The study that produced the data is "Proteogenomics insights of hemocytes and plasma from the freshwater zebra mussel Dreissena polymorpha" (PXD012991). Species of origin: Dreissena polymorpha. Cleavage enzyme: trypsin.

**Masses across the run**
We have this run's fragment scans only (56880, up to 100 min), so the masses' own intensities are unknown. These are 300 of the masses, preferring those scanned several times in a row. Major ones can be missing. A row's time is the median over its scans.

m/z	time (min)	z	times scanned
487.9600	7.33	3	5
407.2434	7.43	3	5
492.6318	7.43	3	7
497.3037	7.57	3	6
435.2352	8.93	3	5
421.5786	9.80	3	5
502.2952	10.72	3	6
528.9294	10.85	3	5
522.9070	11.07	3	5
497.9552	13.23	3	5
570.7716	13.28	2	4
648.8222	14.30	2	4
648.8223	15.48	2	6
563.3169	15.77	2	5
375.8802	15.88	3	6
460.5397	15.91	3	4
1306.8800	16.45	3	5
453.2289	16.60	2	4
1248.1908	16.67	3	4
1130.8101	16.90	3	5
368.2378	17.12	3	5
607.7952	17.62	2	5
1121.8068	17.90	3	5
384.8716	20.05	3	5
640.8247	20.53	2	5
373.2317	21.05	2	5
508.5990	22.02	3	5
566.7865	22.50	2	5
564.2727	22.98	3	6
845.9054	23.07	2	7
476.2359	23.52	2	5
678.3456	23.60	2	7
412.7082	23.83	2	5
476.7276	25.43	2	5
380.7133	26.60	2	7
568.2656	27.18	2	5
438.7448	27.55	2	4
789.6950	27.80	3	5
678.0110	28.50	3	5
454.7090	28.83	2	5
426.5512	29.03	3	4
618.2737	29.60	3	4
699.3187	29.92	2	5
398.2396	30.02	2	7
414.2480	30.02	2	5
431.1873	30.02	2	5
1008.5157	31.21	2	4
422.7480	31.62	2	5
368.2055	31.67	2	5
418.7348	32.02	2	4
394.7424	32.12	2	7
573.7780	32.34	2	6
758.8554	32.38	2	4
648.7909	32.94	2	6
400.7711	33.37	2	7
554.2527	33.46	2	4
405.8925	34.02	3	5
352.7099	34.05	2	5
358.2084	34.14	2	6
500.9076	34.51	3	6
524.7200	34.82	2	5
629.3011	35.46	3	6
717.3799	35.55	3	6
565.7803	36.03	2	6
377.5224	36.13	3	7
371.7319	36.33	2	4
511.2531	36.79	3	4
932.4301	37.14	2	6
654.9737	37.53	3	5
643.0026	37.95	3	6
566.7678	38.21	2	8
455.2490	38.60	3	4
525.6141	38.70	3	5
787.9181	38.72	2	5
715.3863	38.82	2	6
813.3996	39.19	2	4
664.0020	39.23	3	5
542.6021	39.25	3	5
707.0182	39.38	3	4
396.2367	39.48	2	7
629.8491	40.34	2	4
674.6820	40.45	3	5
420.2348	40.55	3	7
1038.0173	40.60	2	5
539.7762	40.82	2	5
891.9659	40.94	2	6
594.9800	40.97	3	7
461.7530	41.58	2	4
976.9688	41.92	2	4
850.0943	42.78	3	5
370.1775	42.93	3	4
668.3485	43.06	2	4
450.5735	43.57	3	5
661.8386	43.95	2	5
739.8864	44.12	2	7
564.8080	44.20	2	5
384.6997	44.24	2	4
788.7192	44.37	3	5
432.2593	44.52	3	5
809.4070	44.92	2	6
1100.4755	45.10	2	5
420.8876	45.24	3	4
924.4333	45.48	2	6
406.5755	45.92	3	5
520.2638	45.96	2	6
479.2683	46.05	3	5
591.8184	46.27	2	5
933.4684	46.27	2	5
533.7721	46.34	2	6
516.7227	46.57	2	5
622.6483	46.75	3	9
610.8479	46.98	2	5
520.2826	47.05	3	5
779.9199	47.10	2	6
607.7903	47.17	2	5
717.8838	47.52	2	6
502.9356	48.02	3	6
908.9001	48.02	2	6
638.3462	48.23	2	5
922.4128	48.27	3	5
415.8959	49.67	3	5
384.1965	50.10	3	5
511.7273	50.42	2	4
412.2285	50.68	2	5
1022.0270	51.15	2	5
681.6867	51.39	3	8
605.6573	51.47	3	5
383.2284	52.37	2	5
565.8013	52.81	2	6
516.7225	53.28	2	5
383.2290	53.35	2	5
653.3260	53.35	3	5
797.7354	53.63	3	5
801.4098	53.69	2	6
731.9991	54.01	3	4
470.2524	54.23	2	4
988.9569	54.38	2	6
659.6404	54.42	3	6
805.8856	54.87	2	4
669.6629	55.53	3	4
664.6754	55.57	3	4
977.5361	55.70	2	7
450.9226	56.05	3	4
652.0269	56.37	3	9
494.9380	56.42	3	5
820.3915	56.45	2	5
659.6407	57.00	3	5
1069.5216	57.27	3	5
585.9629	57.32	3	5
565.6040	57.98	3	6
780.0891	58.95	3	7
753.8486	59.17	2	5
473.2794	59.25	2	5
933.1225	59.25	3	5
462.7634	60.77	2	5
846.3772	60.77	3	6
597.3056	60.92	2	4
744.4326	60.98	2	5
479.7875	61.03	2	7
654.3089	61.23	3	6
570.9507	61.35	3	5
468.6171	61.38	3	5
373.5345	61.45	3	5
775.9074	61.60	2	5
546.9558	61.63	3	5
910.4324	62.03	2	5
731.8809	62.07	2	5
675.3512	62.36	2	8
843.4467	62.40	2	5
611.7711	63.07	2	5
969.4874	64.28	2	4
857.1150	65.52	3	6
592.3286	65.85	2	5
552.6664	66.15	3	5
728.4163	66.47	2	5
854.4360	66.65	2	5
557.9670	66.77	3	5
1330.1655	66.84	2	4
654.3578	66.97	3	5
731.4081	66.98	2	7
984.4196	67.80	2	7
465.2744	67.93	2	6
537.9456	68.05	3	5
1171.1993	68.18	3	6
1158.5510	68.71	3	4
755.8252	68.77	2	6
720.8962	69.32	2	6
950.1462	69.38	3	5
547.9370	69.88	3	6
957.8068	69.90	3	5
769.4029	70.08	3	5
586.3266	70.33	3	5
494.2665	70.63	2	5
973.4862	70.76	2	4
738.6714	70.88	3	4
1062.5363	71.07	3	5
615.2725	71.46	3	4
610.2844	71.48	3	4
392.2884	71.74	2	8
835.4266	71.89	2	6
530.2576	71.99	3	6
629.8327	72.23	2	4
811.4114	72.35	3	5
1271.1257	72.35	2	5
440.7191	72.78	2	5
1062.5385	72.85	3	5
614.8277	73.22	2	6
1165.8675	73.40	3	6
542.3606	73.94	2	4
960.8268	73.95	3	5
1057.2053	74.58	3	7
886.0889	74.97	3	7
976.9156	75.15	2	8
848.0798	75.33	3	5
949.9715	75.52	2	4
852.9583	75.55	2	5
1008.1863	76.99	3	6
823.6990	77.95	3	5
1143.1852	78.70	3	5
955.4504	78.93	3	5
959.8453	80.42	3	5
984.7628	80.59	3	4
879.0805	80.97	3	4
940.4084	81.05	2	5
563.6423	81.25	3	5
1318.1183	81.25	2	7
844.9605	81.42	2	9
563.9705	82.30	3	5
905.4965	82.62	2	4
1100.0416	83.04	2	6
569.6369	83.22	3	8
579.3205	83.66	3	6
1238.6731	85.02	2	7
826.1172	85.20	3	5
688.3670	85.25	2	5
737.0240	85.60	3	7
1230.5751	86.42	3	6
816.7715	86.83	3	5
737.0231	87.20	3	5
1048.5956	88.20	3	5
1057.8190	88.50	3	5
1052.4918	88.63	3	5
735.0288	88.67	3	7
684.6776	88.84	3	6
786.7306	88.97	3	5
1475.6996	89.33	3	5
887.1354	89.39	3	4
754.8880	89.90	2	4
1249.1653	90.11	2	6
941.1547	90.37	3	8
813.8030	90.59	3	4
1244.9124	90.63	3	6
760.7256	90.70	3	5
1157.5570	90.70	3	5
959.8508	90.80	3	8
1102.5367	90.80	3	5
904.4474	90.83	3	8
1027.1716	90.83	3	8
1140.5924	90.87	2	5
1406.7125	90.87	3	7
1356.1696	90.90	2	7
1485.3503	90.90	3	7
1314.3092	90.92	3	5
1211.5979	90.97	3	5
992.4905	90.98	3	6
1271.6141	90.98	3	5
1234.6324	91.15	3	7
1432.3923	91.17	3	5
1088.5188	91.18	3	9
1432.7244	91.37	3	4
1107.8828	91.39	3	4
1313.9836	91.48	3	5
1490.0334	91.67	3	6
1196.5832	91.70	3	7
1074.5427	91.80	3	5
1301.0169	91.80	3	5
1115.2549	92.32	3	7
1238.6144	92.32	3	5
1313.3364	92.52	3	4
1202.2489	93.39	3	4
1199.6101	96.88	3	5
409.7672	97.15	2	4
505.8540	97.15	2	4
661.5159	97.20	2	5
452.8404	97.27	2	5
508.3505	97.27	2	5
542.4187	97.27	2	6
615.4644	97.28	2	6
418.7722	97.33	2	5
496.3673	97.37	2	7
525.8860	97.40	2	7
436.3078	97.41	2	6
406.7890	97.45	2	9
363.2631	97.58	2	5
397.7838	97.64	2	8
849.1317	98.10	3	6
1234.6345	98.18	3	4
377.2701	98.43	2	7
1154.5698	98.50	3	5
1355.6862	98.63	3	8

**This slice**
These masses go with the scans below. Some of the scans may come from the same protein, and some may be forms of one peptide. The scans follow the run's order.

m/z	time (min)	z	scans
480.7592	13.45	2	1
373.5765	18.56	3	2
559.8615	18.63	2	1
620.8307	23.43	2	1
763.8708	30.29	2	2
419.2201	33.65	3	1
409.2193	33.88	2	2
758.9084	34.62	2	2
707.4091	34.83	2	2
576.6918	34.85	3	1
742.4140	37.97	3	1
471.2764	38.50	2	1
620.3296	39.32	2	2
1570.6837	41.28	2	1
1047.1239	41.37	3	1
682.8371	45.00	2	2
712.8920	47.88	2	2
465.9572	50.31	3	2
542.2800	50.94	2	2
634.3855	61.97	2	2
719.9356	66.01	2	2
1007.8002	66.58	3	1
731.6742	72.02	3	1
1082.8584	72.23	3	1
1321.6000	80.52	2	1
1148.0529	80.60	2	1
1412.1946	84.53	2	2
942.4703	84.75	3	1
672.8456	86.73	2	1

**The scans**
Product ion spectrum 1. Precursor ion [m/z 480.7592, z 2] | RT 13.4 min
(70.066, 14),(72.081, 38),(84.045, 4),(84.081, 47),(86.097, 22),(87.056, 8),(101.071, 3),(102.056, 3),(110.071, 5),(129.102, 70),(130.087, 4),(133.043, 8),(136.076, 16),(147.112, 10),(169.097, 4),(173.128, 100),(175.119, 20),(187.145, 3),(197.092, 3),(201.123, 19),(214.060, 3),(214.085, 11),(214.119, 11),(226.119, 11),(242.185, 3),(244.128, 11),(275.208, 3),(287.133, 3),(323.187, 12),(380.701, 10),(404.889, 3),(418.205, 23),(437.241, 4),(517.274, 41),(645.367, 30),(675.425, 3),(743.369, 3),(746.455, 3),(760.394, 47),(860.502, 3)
Peak annotations:
175.12	y1+
418.21	y3+
517.27	y4+
760.39	y6+
380.70	y6++
201.12	b2+
743.37	y6-NH3+
173.13	a2+
244.13	internal-KD
72.08	V immonium
84.05	Q-NH3 immonium
84.08	K-NH3 immonium
86.10	L/I immonium
101.07	Q immonium
Best candidate: ISKDVQDR (prob. 0.20) or ISDKVQDR (prob. 0.15)
These differ by one swap of neighbours.

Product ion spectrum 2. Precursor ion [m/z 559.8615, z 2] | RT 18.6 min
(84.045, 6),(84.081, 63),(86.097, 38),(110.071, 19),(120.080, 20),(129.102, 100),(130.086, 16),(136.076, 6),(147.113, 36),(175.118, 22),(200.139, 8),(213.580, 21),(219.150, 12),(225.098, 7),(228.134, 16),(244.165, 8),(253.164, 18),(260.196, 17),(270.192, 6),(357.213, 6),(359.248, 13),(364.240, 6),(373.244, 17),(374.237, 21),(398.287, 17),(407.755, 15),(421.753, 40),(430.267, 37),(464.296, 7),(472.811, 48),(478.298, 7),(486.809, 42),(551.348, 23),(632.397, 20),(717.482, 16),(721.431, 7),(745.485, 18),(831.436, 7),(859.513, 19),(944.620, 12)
Peak annotations:
147.11	y1+
260.20	y2+
374.24	y3+
244.17	y4++
721.43	y6+
270.19	b2+
398.29	b3+
632.40	b5+
745.49	b6+
373.24	b6++
430.27	b7++
486.81	b8++
129.10	y1-H2O+
130.09	y1-NH3+
357.21	y3-NH3+
253.16	b2-NH3+
364.24	b6-H2O++
421.75	b7-NH3++
478.30	b8-NH3++
717.48	a6+
551.35	p-NH3++
200.14	internal-LN-CO
228.13	internal-LN
84.08	K-NH3 immonium
86.10	L/I immonium
110.07	H immonium
Best candidate: LRKPHLNIK (prob. 0.99)

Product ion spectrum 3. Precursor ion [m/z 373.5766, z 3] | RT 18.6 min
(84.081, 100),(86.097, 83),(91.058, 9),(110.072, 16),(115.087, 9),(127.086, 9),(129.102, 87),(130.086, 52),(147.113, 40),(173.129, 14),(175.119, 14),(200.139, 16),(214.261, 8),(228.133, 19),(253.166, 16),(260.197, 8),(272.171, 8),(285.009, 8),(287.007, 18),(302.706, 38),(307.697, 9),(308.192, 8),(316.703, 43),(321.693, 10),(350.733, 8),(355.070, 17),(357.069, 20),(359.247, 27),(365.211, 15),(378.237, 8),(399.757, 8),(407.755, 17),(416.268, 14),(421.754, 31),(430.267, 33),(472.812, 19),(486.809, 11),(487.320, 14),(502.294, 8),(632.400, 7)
The same neutral mass as scan 2, in a different charge state and at about the same time. Recurring here: scan 2's b5+, b7++, b8++, y1+ and y2+.
Peak annotations:
147.11	y1+
260.20	y2+
487.32	y4+
632.40	b5+
316.70	b5++
430.27	b7++
486.81	b8++
129.10	y1-H2O+
130.09	y1-NH3+
253.17	b2-NH3+
127.09	b2-NH3++
307.70	b5-H2O++
308.19	b5-NH3++
421.75	b7-NH3++
200.14	internal-LN-CO
228.13	internal-LN
84.08	K-NH3 immonium
86.10	L/I immonium
110.07	H immonium
Best candidate: LRKPHLNIK (prob. 0.90)

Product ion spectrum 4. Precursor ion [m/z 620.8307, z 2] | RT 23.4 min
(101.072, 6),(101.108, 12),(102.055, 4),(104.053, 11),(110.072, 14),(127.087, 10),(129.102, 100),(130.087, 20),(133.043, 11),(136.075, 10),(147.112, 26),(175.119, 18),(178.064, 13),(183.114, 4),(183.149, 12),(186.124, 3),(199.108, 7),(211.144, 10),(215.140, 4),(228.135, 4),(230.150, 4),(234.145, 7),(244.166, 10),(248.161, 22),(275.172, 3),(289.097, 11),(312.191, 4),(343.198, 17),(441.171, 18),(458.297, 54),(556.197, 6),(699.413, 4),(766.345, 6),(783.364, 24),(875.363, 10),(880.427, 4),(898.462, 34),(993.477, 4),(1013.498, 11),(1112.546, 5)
Peak annotations:
147.11	y1+
248.16	y2+
458.30	y4+
898.46	y8+
1013.50	y9+
1112.55	y10+
343.20	b3+
783.36	b7+
880.43	b8+
129.10	y1-H2O+
130.09	y1-NH3+
230.15	y2-H2O+
211.14	b2-NH3+
766.35	b7-NH3+
101.11	a1+
215.14	internal-LT
312.19	internal-PLT
441.17	internal-DPNN
Best candidate: KVDPNNDPLTK (prob. 0.99)

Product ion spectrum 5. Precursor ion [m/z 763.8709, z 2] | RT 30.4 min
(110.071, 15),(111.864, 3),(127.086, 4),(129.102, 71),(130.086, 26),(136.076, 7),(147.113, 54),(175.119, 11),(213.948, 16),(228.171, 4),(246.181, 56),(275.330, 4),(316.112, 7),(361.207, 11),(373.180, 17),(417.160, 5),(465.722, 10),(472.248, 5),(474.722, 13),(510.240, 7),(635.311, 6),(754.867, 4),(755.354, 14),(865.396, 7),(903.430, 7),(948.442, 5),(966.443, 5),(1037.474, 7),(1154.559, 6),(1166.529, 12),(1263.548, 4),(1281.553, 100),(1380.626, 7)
Peak annotations:
147.11	y1+
246.18	y2+
361.21	y3+
1154.56	y10+
373.18	b3+
472.25	b4+
635.31	b5+
865.40	b7+
966.44	b8+
1037.47	b9+
1166.53	b10+
1281.55	b11+
1380.63	b12+
129.10	y1-H2O+
130.09	y1-NH3+
228.17	y2-H2O+
948.44	b8-H2O+
474.72	b8-H2O++
510.24	b9-H2O++
1263.55	b11-H2O+
754.87	p-H2O++
755.35	p-NH3++
316.11	internal-AED
417.16	internal-TAED
136.08	Y immonium
Best candidate: RTDVYETTAEDVK (prob. 0.99)

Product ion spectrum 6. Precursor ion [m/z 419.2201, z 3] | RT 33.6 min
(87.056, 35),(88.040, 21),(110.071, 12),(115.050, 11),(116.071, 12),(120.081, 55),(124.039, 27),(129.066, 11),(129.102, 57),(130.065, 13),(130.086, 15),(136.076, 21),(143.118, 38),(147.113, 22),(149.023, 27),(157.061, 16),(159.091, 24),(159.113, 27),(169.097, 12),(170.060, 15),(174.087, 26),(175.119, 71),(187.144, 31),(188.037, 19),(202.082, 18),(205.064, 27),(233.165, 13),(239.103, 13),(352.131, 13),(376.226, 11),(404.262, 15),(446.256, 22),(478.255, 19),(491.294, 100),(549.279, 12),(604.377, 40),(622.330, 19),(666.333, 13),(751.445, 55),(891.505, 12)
Peak annotations:
175.12	y1+
404.26	y3+
491.29	y4+
604.38	y5+
751.45	y6+
376.23	y6++
478.26	y8++
202.08	b2+
891.51	y8-CH4SO+
446.26	y8-CH4SO++
87.06	a1+
174.09	a2+
205.06	internal-GM[+15.9949]
352.13	internal-GM[+15.9949]F
120.08	F immonium
Best candidate: NSVGM[+15.9949]FISTKR (prob. 0.99)

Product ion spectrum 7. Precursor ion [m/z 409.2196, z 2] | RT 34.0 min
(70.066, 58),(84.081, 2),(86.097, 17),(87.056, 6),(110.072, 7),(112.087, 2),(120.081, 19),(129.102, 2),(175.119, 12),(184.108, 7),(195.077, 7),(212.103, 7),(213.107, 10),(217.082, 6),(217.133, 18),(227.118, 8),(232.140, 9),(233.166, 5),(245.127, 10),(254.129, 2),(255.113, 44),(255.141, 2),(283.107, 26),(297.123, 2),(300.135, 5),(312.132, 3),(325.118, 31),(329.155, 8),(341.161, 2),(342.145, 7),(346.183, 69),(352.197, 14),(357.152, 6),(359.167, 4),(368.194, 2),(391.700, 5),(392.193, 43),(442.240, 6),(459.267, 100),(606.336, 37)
Peak annotations:
175.12	y1+
232.14	y2+
346.18	y3+
459.27	y4+
606.34	y5+
352.20	y6++
212.10	b2+
359.17	b3+
329.16	y3-NH3+
442.24	y4-NH3+
195.08	b2-NH3+
341.16	b3-H2O+
342.15	b3-NH3+
87.06	a1+
184.11	a2+
217.13	internal-PF-CO
245.13	internal-PF
70.07	P immonium
86.10	L/I immonium
112.09	R-NH3 immonium
120.08	F immonium
Best candidate: NPFINGR (prob. 0.99)

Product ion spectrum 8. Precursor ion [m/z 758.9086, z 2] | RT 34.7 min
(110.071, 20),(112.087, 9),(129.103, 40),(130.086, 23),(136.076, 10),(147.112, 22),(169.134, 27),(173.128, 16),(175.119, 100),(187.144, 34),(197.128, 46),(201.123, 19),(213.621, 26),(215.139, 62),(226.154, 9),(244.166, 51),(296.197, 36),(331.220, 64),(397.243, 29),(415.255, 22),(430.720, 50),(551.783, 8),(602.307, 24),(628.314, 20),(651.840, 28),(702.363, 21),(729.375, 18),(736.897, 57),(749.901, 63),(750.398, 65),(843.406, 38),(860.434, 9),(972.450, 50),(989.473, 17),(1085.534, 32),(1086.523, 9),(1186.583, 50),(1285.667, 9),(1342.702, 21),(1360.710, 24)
Peak annotations:
175.12	y1+
331.22	y2+
860.43	y7+
430.72	y7++
989.47	y8+
551.78	y9++
602.31	y10++
651.84	y11++
702.36	y12++
215.14	b2+
415.26	b4+
1186.58	b11+
1342.70	b12+
628.31	y5-NH3+
843.41	y7-NH3+
972.45	y8-NH3+
1085.53	y9-NH3+
197.13	b2-H2O+
296.20	b3-H2O+
397.24	b4-H2O+
187.14	a2+
749.90	p-H2O++
750.40	p-NH3++
173.13	internal-TV-CO
201.12	internal-TV
112.09	R-NH3 immonium
Best candidate: LTVTLENTGQERR (prob. 0.99)

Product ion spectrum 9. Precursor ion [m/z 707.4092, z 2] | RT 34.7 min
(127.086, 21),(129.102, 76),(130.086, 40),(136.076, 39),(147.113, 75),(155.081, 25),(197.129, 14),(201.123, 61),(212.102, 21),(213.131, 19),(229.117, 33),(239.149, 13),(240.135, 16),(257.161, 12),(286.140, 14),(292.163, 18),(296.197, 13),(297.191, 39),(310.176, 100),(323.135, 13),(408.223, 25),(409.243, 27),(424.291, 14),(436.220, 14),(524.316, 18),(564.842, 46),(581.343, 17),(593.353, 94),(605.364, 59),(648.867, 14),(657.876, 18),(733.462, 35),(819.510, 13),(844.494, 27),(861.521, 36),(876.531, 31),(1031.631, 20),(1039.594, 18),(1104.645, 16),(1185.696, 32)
Peak annotations:
147.11	y1+
310.18	y2+
409.24	y3+
605.36	y5+
733.46	y6+
861.52	y7+
1031.63	y9+
564.84	y10++
1185.70	y11+
593.35	y11++
657.88	y12++
229.12	b2+
286.14	b3+
1104.65	b11+
129.10	y1-H2O+
130.09	y1-NH3+
292.16	y2-H2O+
844.49	y7-NH3+
648.87	y12-H2O++
201.12	a2+
127.09	internal-GP-CO
155.08	internal-GP
197.13	internal-PV
212.10	internal-GPG
257.16	internal-QK
296.20	internal-PVV
424.29	internal-KPVV
524.32	internal-PGIQK
136.08	Y immonium
Best candidate: VEGPGIQKPVVYK (prob. 0.99)

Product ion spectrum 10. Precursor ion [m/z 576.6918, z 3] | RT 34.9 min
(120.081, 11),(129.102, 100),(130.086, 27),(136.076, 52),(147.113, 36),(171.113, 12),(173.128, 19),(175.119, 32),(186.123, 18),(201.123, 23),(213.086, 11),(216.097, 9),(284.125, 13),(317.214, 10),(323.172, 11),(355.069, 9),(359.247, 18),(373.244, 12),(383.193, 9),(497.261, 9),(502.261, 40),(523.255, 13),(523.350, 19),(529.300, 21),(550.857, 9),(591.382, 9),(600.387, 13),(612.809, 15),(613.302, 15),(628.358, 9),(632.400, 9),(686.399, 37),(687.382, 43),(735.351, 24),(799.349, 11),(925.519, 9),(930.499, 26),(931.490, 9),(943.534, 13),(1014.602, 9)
Compared with scan 2, this peptide measures about 609.35 Da heavier. Shared peaks include that scan's b5+, b6++ and y1+.
Peak annotations:
147.11	y1+
317.21	y3+
529.30	y5+
628.36	y6+
632.40	b5+
373.24	b6++
550.86	b9++
600.39	b10++
129.10	y1-H2O+
130.09	y1-NH3+
591.38	b10-H2O++
Best candidate: LRKPHLNIKVPDAVK (prob. 0.90)

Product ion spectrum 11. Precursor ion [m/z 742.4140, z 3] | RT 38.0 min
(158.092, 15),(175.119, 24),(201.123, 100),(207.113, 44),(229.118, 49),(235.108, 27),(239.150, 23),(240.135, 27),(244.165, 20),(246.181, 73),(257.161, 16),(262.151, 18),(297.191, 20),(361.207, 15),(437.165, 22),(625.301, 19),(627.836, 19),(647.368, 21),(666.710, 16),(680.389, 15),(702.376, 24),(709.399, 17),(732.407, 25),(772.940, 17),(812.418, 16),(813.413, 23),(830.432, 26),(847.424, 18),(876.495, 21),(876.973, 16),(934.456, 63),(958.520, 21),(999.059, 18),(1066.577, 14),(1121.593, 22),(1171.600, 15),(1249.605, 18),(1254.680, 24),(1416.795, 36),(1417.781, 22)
Relative to scan 9, the neutral mass is about 811.42 Da heavier. Recurring here: that scan's b2+. Moved by the same mass, divided by the ion's charge: scan 9's y1+ to 958.52 (y8+ here), y2+ to 1121.59 (y9+ here), y5+ to 1416.80 (y12+ here), y11++ to 999.06 (y18++ here).
Peak annotations:
246.18	y2+
361.21	y3+
702.38	y6+
830.43	y7+
958.52	y8+
1121.59	y9+
1416.80	y12+
772.94	y13++
647.37	y17+++
999.06	y18++
229.12	b2+
812.42	y7-H2O+
813.41	y7-NH3+
201.12	a2+
257.16	internal-QK
Best candidate: VEGPGIQKPVVYKQNNIDVK (prob. 0.90)

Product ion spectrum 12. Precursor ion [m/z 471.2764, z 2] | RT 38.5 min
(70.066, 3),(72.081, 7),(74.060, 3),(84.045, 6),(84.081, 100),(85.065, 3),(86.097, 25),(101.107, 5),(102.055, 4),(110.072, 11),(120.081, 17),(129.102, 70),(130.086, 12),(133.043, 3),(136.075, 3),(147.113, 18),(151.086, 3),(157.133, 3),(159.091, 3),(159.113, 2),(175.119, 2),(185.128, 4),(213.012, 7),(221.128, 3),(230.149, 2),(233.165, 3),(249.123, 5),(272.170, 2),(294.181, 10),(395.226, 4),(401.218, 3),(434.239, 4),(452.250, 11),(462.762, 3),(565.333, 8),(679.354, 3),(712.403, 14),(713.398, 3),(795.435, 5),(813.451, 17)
Peak annotations:
147.11	y1+
294.18	y2+
395.23	y3+
452.25	y4+
565.33	y5+
712.40	y6+
813.45	y7+
230.15	b2+
795.44	b7+
129.10	y1-H2O+
130.09	y1-NH3+
434.24	y4-H2O+
101.11	a1+
462.76	p-NH3++
74.06	T immonium
84.08	K-NH3 immonium
86.10	L/I immonium
120.08	F immonium
Best candidate: KTFLGTFK (prob. 0.99)

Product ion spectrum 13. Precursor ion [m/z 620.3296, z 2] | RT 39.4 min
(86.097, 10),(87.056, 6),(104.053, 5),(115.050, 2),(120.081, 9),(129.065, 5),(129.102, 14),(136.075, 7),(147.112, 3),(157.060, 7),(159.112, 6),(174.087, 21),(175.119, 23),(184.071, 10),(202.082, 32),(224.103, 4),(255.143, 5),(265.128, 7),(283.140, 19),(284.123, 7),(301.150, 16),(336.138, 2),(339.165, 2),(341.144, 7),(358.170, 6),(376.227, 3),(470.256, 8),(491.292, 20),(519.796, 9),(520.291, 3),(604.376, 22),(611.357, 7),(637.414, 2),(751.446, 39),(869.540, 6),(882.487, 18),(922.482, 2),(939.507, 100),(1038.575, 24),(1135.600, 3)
Relative to scan 6, this peptide measures about 15.99 Da lighter. The peaks in common include scan 6's b2+, y1+, y4+, y5+, y6+ and y6++. Shifted by that mass, divided by the ion's charge: that scan's y8++ to 470.26.
Peak annotations:
175.12	y1+
491.29	y4+
604.38	y5+
751.45	y6+
376.23	y6++
882.49	y7+
939.51	y8+
470.26	y8++
1038.58	y9+
519.80	y9++
202.08	b2+
301.15	b3+
358.17	b4+
922.48	y8-NH3+
184.07	b2-H2O+
283.14	b3-H2O+
284.12	b3-NH3+
341.14	b4-NH3+
87.06	a1+
174.09	a2+
336.14	internal-GMF
86.10	L/I immonium
104.05	M immonium
120.08	F immonium
Best candidate: NSVGMFISTKR (prob. 0.99)

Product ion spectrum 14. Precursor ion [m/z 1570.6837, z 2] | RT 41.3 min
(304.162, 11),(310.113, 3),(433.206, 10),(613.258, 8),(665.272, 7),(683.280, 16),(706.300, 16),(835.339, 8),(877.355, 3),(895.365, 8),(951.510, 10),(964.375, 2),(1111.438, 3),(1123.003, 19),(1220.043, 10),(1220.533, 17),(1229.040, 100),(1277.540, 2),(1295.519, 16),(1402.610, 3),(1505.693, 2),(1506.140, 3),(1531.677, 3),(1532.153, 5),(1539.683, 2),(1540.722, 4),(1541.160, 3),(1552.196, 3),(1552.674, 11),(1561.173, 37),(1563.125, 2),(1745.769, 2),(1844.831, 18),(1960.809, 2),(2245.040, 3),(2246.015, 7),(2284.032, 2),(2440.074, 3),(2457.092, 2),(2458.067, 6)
Peak annotations:
304.16	y2+
433.21	y3+
706.30	y6+
835.34	y7+
964.38	y8+
1111.44	y9+
1402.61	y11+
1745.77	y14+
1844.83	y15+
2245.04	y18+
1123.00	y18++
2457.09	y20+
1229.04	y20++
683.28	b6+
895.37	b8+
1295.52	b11+
2440.07	y20-NH3+
1220.04	y20-H2O++
1220.53	y20-NH3++
665.27	b6-H2O+
877.36	b8-H2O+
1277.54	b11-H2O+
1561.17	p-H2O++
310.11	internal-HGD
613.26	internal-PDRED
Best candidate: EMLHGDPDREDVTNQYKFEEGSEEER selected as M+1 (prob. 0.90)

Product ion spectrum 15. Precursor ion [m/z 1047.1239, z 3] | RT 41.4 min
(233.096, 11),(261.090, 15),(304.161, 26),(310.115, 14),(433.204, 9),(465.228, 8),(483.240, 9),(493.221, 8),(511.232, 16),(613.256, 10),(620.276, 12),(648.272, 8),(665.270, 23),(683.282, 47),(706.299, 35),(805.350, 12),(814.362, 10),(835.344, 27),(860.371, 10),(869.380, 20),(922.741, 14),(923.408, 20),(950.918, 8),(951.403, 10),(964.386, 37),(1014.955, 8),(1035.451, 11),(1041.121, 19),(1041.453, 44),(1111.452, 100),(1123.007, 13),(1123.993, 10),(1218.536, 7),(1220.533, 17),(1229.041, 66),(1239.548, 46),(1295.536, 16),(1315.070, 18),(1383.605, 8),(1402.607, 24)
Peak annotations:
304.16	y2+
433.20	y3+
706.30	y6+
835.34	y7+
964.39	y8+
1111.45	y9+
1239.55	y10+
620.28	y10++
1402.61	y11+
1123.01	y18++
1229.04	y20++
1315.07	y22++
1383.61	y23++
261.09	b2+
511.23	b4+
683.28	b6+
1295.54	b11+
648.27	b11++
805.35	b14++
869.38	b15++
950.92	b16++
1014.96	b17++
1220.53	y20-NH3++
493.22	b4-H2O+
665.27	b6-H2O+
860.37	b15-H2O++
233.10	a2+
483.24	a4+
1041.12	p-H2O+++
1041.45	p-NH3+++
310.12	internal-HGD
613.26	internal-PDRED
Best candidate: EMLHGDPDREDVTNQYKFEEGSEEER (prob. 0.99)

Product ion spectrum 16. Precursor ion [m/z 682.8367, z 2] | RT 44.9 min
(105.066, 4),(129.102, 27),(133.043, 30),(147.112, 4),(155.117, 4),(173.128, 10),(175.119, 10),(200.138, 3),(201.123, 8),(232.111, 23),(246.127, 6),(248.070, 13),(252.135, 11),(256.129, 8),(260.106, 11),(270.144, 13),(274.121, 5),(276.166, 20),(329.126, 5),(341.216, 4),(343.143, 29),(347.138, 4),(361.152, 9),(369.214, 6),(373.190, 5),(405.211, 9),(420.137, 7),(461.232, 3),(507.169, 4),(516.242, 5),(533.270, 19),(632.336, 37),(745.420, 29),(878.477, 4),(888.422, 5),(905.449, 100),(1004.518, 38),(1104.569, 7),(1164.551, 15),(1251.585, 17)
Peak annotations:
175.12	y1+
276.17	y2+
405.21	y3+
533.27	y4+
632.34	y5+
745.42	y6+
905.45	y7+
1004.52	y8+
1164.55	y9+
1251.59	y10+
201.12	b2+
361.15	b3+
516.24	y4-NH3+
888.42	y7-NH3+
343.14	b3-H2O+
173.13	a2+
232.11	internal-C[+57.0215]V-CO
246.13	internal-C[+57.0215]I-CO
248.07	internal-SC[+57.0215]
260.11	internal-C[+57.0215]V
274.12	internal-C[+57.0215]I
329.13	internal-SC[+57.0215]V-H2O
341.22	internal-IVQ
347.14	internal-SC[+57.0215]V
373.19	internal-VC[+57.0215]I
420.14	internal-C[+57.0215]VC[+57.0215]
507.17	internal-SC[+57.0215]VC[+57.0215]
133.04	C(cam) immonium
Best candidate: ISC[+57.0215]VC[+57.0215]IVQETR (prob. 0.99)

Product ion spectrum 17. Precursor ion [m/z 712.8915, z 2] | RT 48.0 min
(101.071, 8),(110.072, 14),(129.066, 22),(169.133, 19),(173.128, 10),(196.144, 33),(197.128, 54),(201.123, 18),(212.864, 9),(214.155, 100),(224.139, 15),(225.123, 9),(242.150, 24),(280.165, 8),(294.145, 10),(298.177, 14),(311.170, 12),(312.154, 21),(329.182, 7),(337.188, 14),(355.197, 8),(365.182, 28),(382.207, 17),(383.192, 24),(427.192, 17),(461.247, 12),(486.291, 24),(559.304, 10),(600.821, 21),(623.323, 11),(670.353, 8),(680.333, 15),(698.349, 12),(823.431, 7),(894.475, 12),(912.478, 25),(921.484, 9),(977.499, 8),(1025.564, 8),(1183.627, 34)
Peak annotations:
486.29	y5+
912.48	y9+
1025.56	y10+
1183.63	y12+
242.15	b2+
329.18	b3+
894.48	y9-H2O+
224.14	b2-H2O+
225.12	b2-NH3+
311.17	b3-H2O+
312.15	b3-NH3+
382.21	b4-H2O+
383.19	b4-NH3+
921.48	b9-H2O+
461.25	b9-H2O++
559.30	b11-H2O++
101.07	a1+
214.16	a2+
169.13	internal-PV-CO
173.13	internal-IS-CO
197.13	internal-PV
201.12	internal-IS
280.17	internal-PVT-H2O
298.18	internal-PVT
427.19	internal-TTSH
110.07	H immonium
Best candidate: QISAITTSHPVTVA (prob. 0.90)

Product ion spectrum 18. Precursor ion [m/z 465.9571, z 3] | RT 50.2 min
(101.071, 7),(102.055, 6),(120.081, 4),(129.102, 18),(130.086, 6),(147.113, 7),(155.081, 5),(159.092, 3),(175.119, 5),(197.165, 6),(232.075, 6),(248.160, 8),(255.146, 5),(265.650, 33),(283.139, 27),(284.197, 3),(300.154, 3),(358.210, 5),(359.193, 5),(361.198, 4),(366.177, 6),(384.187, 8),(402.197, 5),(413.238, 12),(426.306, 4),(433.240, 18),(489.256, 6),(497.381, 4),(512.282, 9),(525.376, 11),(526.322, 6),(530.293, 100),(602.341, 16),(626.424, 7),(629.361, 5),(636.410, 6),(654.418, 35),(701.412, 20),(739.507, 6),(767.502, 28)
Peak annotations:
147.11	y1+
248.16	y2+
433.24	y4+
530.29	y5+
265.65	y5++
629.36	y6+
426.31	b4+
525.38	b5+
654.42	b6+
767.50	b7+
129.10	y1-H2O+
130.09	y1-NH3+
358.21	y3-H2O+
359.19	y3-NH3+
512.28	y5-H2O+
636.41	b6-H2O+
497.38	a5+
626.42	a6+
739.51	a7+
155.08	internal-PG
283.14	internal-PGQ
284.20	internal-IAV
300.15	internal-AVE
384.19	internal-PGQT
413.24	internal-IAVE
101.07	Q immonium
102.06	E immonium
Best candidate: KIIAVELVPGQTK (prob. 0.99)

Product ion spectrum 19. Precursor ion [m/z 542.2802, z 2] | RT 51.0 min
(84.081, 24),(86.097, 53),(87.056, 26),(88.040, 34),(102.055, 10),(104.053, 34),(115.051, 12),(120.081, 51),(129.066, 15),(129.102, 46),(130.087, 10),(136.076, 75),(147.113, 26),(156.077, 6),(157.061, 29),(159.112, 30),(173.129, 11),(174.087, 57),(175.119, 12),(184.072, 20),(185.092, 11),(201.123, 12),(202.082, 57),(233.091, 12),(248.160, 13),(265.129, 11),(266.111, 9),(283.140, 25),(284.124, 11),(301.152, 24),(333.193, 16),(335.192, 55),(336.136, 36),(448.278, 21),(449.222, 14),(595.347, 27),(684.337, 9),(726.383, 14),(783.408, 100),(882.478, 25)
Against scan 13, the neutral mass is about 156.10 Da lighter. The peaks in common include that scan's b2+ and b3+. Shifted by that mass: that scan's y4+ to 335.19 (y3+ here), y5+ to 448.28 (y4+ here), y6+ to 595.35 (y5+ here), y7+ to 726.38 (y6+ here), y8+ to 783.41 (y7+ here).
Peak annotations:
147.11	y1+
248.16	y2+
335.19	y3+
448.28	y4+
595.35	y5+
726.38	y6+
783.41	y7+
882.48	y8+
202.08	b2+
301.15	b3+
129.10	y1-H2O+
130.09	y1-NH3+
184.07	b2-H2O+
283.14	b3-H2O+
284.12	b3-NH3+
87.06	a1+
174.09	a2+
173.13	internal-IS-CO
201.12	internal-IS
336.14	internal-GMF
449.22	internal-GMFI
84.08	K-NH3 immonium
86.10	L/I immonium
104.05	M immonium
120.08	F immonium
Best candidate: NSVGMFISTK (prob. 0.99)

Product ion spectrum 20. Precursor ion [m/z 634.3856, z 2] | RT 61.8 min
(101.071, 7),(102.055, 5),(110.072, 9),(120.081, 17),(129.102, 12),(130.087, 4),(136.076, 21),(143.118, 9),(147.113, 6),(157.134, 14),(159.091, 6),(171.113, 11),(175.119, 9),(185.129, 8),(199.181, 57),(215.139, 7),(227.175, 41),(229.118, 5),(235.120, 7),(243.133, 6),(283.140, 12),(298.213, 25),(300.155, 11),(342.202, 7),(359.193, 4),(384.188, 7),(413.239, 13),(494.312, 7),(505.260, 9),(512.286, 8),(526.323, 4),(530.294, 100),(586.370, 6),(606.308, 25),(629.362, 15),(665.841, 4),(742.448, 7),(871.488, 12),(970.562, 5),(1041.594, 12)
Against scan 18, this peptide measures about 128.09 Da lighter. Shared peaks include scan 18's y1+, y5+ and y6+. Moved by the same mass: that scan's b4+ to 298.21 (b3+ here), b6+ to 526.32 (b5+ here).
Peak annotations:
147.11	y1+
530.29	y5+
629.36	y6+
742.45	y7+
871.49	y8+
970.56	y9+
1041.59	y10+
227.18	b2+
298.21	b3+
526.32	b5+
129.10	y1-H2O+
130.09	y1-NH3+
359.19	y3-NH3+
512.29	y5-H2O+
199.18	a2+
143.12	internal-AV-CO
157.13	internal-IA-CO
171.11	internal-AV
185.13	internal-IA
215.14	internal-EL-CO
229.12	internal-VE
243.13	internal-EL
283.14	internal-PGQ
300.16	internal-AVE
342.20	internal-VEL
384.19	internal-PGQT
413.24	internal-IAVE
101.07	Q immonium
102.06	E immonium
Best candidate: IIAVELVPGQTK (prob. 0.99)

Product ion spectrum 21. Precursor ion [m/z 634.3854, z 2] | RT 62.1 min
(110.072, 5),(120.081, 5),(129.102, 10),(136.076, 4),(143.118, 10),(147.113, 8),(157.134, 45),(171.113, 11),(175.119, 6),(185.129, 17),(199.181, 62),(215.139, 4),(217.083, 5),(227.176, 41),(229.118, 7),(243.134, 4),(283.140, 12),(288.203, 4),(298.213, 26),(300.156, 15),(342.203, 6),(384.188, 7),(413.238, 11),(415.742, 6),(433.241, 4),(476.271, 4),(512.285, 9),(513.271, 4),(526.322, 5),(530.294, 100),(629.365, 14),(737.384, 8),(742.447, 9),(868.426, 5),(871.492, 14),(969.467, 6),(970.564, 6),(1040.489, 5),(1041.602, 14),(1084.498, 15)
Same precursor as scan 20 and at about the same time. The peaks in common include that scan's b5+, y1+, y5+, y6+, y7+, y8+, y9+ and y10+.
Peak annotations:
147.11	y1+
433.24	y4+
530.29	y5+
629.37	y6+
742.45	y7+
871.49	y8+
970.56	y9+
1041.60	y10+
227.18	b2+
298.21	b3+
526.32	b5+
129.10	y1-H2O+
512.29	y5-H2O+
513.27	y5-NH3+
199.18	a2+
143.12	internal-AV-CO
157.13	internal-IA-CO
171.11	internal-AV
185.13	internal-IA
215.14	internal-EL-CO
229.12	internal-VE
243.13	internal-EL
283.14	internal-PGQ
300.16	internal-AVE
342.20	internal-VEL
384.19	internal-PGQT
413.24	internal-IAVE
Best candidate: IIAVELVPGQTK (prob. 0.99)

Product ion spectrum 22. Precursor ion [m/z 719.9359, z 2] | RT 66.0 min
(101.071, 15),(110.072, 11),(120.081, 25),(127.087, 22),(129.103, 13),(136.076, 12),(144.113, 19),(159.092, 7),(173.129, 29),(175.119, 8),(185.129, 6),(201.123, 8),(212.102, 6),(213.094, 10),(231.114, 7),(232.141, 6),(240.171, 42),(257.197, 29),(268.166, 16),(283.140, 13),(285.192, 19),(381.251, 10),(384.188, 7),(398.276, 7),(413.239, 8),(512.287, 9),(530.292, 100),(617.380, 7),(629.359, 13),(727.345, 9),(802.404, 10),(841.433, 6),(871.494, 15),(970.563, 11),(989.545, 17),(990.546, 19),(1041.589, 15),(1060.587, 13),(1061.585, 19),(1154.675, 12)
Relative to scan 20, the neutral mass is about 171.10 Da heavier. Shared peaks include scan 20's y5+, y6+, y8+, y9+ and y10+. Moved by the same mass: that scan's b2+ to 398.28 (b3+ here).
Peak annotations:
530.29	y5+
629.36	y6+
871.49	y8+
970.56	y9+
1041.59	y10+
1154.68	y11+
285.19	b2+
398.28	b3+
129.10	y1-H2O+
512.29	y5-H2O+
268.17	b2-NH3+
381.25	b3-NH3+
144.11	a1+
257.20	a2+
185.13	internal-IA
283.14	internal-PGQ
384.19	internal-PGQT
413.24	internal-IAVE
101.07	Q immonium
Best candidate: K[+43.0058]IIAVELVPGQTK (prob. 0.90)

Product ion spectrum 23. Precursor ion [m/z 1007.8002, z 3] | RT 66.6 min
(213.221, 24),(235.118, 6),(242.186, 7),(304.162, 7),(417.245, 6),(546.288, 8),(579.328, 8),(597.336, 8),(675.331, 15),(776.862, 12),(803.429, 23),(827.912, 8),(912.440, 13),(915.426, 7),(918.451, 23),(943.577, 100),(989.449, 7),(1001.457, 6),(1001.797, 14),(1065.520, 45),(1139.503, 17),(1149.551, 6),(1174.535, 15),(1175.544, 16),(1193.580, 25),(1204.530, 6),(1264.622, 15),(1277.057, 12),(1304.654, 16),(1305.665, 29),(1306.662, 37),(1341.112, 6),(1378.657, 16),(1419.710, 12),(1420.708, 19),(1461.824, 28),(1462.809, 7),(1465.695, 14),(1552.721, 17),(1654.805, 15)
Peak annotations:
304.16	y2+
417.25	y3+
546.29	y4+
675.33	y5+
803.43	y6+
918.45	y7+
1065.52	y8+
1193.58	y9+
1264.62	y10+
1378.66	y11+
1465.70	y12+
1552.72	y13+
776.86	y13++
1277.06	y21++
1341.11	y22++
597.34	b5-H2O+
912.44	b8-H2O+
1174.54	b10-H2O+
1001.46	p-H2O+++
1001.80	p-NH3+++
242.19	internal-IK
1175.54	b10-H2O+ M+1
Best candidate: EPIKFEGEFDFESSNAQFDKEEIER selected as M+1 (prob. 0.99)

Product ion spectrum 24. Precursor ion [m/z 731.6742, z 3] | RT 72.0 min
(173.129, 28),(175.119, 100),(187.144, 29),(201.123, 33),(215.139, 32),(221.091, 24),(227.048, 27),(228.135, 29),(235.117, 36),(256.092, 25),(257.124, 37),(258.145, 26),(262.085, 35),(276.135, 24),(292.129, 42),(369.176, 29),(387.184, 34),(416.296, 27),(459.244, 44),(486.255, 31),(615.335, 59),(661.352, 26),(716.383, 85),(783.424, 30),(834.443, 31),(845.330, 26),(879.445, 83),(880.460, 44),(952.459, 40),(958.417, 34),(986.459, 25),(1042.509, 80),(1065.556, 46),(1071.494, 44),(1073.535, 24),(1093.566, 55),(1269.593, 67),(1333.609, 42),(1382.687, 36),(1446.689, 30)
Peak annotations:
175.12	y1+
459.24	y3+
615.34	y5+
716.38	y6+
879.45	y7+
1042.51	y8+
1333.61	y11+
1446.69	y12+
262.09	b2+
1269.59	y11-CH4SO+
1382.69	y12-CH4SO+
986.46	b10-H2O+
258.15	internal-LGS
387.18	internal-N[+0.9840]GTL
Best candidate: TC[+57.0215]N[+0.9840]GTLVLGSM[+15.9949]YYTGVFHR (prob. 0.90)

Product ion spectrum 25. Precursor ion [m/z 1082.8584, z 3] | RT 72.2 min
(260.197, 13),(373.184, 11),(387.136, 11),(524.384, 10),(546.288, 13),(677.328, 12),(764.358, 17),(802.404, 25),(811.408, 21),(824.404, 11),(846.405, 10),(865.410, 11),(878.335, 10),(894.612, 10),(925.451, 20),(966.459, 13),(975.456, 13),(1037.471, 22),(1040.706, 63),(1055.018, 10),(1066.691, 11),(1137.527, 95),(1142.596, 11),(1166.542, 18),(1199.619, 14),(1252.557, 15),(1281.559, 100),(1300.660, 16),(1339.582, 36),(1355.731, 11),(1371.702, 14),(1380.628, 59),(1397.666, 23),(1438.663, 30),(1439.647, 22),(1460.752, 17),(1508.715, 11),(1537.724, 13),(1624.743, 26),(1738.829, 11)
Peak annotations:
260.20	y2+
546.29	y5+
677.33	y6+
824.40	y7+
925.45	y8+
1137.53	y10+
1252.56	y11+
1339.58	y12+
1438.66	y13+
1537.72	y14+
1624.74	y15+
373.18	b3+
764.36	b6+
865.41	b7+
966.46	b8+
1166.54	b10+
1281.56	b11+
1380.63	b12+
1508.72	b13+
811.41	b14++
1055.02	b19++
802.40	b14-H2O++
846.41	b15-NH3++
Best candidate: RTDVYETTAEDVKLSVVSDPDTFMGNDIK selected as M+1 (prob. 0.99)

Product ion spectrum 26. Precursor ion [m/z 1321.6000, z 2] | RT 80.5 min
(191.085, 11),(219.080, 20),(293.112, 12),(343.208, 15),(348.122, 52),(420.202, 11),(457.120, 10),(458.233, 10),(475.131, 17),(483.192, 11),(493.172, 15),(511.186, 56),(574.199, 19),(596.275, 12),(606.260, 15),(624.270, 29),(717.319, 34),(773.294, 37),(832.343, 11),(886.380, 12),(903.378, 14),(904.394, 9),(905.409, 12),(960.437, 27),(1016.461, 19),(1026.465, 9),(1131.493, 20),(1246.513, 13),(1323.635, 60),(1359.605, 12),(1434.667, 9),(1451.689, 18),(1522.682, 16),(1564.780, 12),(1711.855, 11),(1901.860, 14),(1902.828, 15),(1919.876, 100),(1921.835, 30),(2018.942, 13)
Peak annotations:
717.32	y5+
832.34	y6+
903.38	y7+
1016.46	y8+
1131.49	y9+
1246.51	y10+
1359.61	y11+
1919.88	y16+
960.44	y16++
2018.94	y17+
219.08	b2+
348.12	b3+
511.19	b4+
624.27	b5+
1901.86	y16-H2O+
1902.83	y16-NH3+
493.17	b4-H2O+
606.26	b5-H2O+
191.09	a2+
483.19	a4+
596.28	a5+
293.11	internal-EY
Best candidate: SMEYIVPATQYLDDLADHC[+57.0215]LC[+57.0215]K (prob. 0.99)

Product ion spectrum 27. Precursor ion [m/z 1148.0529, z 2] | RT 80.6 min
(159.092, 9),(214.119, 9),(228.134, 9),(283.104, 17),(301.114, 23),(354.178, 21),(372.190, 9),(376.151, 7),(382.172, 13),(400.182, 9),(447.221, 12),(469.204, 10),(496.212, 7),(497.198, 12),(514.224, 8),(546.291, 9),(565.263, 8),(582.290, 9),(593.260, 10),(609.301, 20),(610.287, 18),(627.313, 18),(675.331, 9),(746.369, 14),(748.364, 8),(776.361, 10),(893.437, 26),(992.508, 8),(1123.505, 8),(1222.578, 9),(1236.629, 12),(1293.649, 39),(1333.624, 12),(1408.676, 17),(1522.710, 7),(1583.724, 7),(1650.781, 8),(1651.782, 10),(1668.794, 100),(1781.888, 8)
Peak annotations:
447.22	y4+
546.29	y5+
675.33	y6+
746.37	y7+
893.44	y8+
992.51	y9+
1236.63	y11+
1293.65	y12+
1408.68	y13+
1668.79	y15+
1781.89	y16+
301.11	b3+
400.18	b4+
514.22	b5+
627.31	b6+
1650.78	y15-H2O+
1651.78	y15-NH3+
283.10	b3-H2O+
382.17	b4-H2O+
496.21	b5-H2O+
497.20	b5-NH3+
609.30	b6-H2O+
610.29	b6-NH3+
372.19	a4+
214.12	internal-NV
228.13	internal-NL
376.15	internal-PYD
Best candidate: EGNVNLPYDGPFVFAEVNADK (prob. 0.99)

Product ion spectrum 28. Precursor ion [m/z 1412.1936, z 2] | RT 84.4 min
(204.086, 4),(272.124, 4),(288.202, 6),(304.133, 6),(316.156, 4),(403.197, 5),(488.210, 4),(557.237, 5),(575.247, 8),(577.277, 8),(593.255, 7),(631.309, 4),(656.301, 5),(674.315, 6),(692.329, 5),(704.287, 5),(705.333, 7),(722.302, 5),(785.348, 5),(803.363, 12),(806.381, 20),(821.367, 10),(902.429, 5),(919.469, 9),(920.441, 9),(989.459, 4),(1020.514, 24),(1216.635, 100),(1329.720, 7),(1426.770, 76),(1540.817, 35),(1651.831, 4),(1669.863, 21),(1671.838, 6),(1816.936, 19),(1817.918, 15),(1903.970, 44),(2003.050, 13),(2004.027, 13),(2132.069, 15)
Peak annotations:
288.20	y2+
577.28	y4+
705.33	y5+
806.38	y6+
919.47	y7+
1020.51	y8+
1216.64	y10+
1329.72	y11+
1426.77	y12+
1540.82	y13+
1669.86	y14+
1816.94	y15+
1903.97	y16+
2003.05	y17+
2132.07	y18+
272.12	b3+
593.26	b6+
692.33	b7+
821.37	b8+
920.44	b9+
1651.83	y14-H2O+
488.21	b5-H2O+
575.25	b6-H2O+
674.32	b7-H2O+
803.36	b8-H2O+
902.43	b9-H2O+
989.46	b10-H2O+
Best candidate: VGDSFSVEVSFENPLPVTLTQC[+57.0215]ELR (prob. 0.99)

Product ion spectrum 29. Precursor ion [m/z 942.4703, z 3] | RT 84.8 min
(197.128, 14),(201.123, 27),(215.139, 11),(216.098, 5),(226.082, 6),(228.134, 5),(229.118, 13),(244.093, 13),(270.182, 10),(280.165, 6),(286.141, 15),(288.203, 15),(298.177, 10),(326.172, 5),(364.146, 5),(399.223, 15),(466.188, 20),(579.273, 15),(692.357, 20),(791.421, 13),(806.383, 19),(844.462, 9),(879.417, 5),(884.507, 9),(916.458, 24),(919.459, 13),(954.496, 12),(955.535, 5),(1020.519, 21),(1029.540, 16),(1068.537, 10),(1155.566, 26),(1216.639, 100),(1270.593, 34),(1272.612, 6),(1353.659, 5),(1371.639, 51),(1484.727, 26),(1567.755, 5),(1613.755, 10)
Peak annotations:
288.20	y2+
806.38	y6+
919.46	y7+
1020.52	y8+
1216.64	y10+
1353.66	y24-H2O++
280.17	internal-PVT-H2O
298.18	internal-PVT
Best candidate: VGDSFSVEVSFENPLPVTLTQC[+57.0215]ELR selected as M+2 (prob. 0.60)

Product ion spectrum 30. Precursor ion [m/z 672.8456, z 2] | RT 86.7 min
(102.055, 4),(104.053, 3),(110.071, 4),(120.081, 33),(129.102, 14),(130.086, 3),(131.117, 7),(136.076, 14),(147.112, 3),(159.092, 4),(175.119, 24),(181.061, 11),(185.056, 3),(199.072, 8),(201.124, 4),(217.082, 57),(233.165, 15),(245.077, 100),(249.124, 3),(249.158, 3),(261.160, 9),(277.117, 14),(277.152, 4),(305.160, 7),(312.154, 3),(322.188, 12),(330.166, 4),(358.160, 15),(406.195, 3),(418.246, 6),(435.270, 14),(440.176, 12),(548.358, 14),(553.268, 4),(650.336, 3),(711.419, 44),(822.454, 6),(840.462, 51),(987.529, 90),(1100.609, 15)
Peak annotations:
175.12	y1+
322.19	y2+
435.27	y3+
548.36	y4+
711.42	y5+
840.46	y6+
987.53	y7+
1100.61	y8+
245.08	b2+
358.16	b3+
305.16	y2-NH3+
418.25	y3-NH3+
822.45	y6-H2O+
217.08	a2+
330.17	a3+
233.17	internal-IF-CO
249.12	internal-FE-CO
249.16	internal-YI-CO
261.16	internal-IF
277.12	internal-FE
277.15	internal-YI
406.20	internal-EYI
553.27	internal-IFEY
102.06	E immonium
120.08	F immonium
136.08	Y immonium
Best candidate: DEIFEYIIFR (prob. 0.99)

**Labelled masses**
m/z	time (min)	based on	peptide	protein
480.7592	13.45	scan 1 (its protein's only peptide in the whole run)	ISKDVQDR (only a guess)	Heat shock 70 kDa protein 12A (A0A9D4C383), if the peptide is right (rests on one peptide)
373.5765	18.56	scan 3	LRKPHLNIK	Transglutaminase-like domain-containing protein (A0A9D4DXB5)
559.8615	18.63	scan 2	LRKPHLNIK	Transglutaminase-like domain-containing protein (A0A9D4DXB5)
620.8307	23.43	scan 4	KVDPNNDPLTK	4-hydroxyphenylpyruvate dioxygenase (A0A9D4LGE7)
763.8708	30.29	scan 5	RTDVYETTAEDVK	Transglutaminase-like domain-containing protein (A0A9D4DXB5)
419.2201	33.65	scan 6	NSVGM[+15.9949]FISTKR	Transglutaminase-like domain-containing protein (A0A9D4DXB5)
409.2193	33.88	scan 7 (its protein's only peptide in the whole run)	NPFINGR	Uncharacterized protein (A0A9D4GIP1) (rests on one peptide)
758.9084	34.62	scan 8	LTVTLENTGQERR	Transglutaminase-like domain-containing protein (A0A9D4DXB5)
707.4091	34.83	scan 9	VEGPGIQKPVVYK	Transglutaminase-like domain-containing protein (A0A9D4DXB5)
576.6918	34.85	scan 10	LRKPHLNIKVPDAVK	Transglutaminase-like domain-containing protein (A0A9D4DXB5)
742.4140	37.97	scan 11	VEGPGIQKPVVYKQNNIDVK	Transglutaminase-like domain-containing protein (A0A9D4DXB5)
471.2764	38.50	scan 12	KTFLGTFK	Transglutaminase-like domain-containing protein (A0A9D4DXB5)
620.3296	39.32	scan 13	NSVGMFISTKR	Transglutaminase-like domain-containing protein (A0A9D4DXB5)
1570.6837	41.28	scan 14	EMLHGDPDREDVTNQYKFEEGSEEER selected as M+1	Transglutaminase-like domain-containing protein (A0A9D4DXB5)
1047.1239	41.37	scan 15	EMLHGDPDREDVTNQYKFEEGSEEER	Transglutaminase-like domain-containing protein (A0A9D4DXB5)
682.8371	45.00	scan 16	ISC[+57.0215]VC[+57.0215]IVQETR	Transglutaminase-like domain-containing protein (A0A9D4DXB5)
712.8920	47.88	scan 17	QISAITTSHPVTVA	Transglutaminase-like domain-containing protein (A0A9D4DXB5)
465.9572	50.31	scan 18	KIIAVELVPGQTK	Transglutaminase-like domain-containing protein (A0A9D4DXB5)
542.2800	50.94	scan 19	NSVGMFISTK	Transglutaminase-like domain-containing protein (A0A9D4DXB5)
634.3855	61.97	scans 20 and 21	IIAVELVPGQTK	Transglutaminase-like domain-containing protein (A0A9D4DXB5)
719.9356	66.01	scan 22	K[+43.0058]IIAVELVPGQTK	Transglutaminase-like domain-containing protein (A0A9D4DXB5)
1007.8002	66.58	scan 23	EPIKFEGEFDFESSNAQFDKEEIER selected as M+1	Uncharacterized protein (A0A9D4DW72)
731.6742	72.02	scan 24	TC[+57.0215]N[+0.9840]GTLVLGSM[+15.9949]YYTGVFHR	Transglutaminase-like domain-containing protein (A0A9D4DXB5)
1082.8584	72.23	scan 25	RTDVYETTAEDVKLSVVSDPDTFMGNDIK selected as M+1	Transglutaminase-like domain-containing protein (A0A9D4DXB5)
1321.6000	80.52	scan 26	SMEYIVPATQYLDDLADHC[+57.0215]LC[+57.0215]K	Transglutaminase-like domain-containing protein (A0A9D4DXB5)
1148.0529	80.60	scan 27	EGNVNLPYDGPFVFAEVNADK	Transglutaminase-like domain-containing protein (A0A9D4DXB5)
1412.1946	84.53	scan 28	VGDSFSVEVSFENPLPVTLTQC[+57.0215]ELR	Transglutaminase-like domain-containing protein (A0A9D4DXB5)
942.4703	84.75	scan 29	VGDSFSVEVSFENPLPVTLTQC[+57.0215]ELR selected as M+2 (uncertain)	Transglutaminase-like domain-containing protein (A0A9D4DXB5), if the peptide is right
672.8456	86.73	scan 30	DEIFEYIIFR	Uncharacterized protein (A0A9D4DW72)

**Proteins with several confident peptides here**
- Scans 2, 3, 5, 6, 8, 9, 10, 11, 12, 13, 14, 15, 16, 17, 18, 19, 20, 21, 22, 24, 25, 26, 27 and 28: 19 peptides of Transglutaminase-like domain-containing protein (DPMN_169876, A0A9D4DXB5). These scans cover residues 455-475, 494-504, 513-538, 550-610, 616-661, 672-739 and 758-771 of its 771 residues. Scan 29 may belong here too.
- Scans 23 and 30: 2 peptides of Uncharacterized protein (DPMN_170367, A0A9D4DW72). These scans cover residues 59-68 and 364-388 of its 556 residues.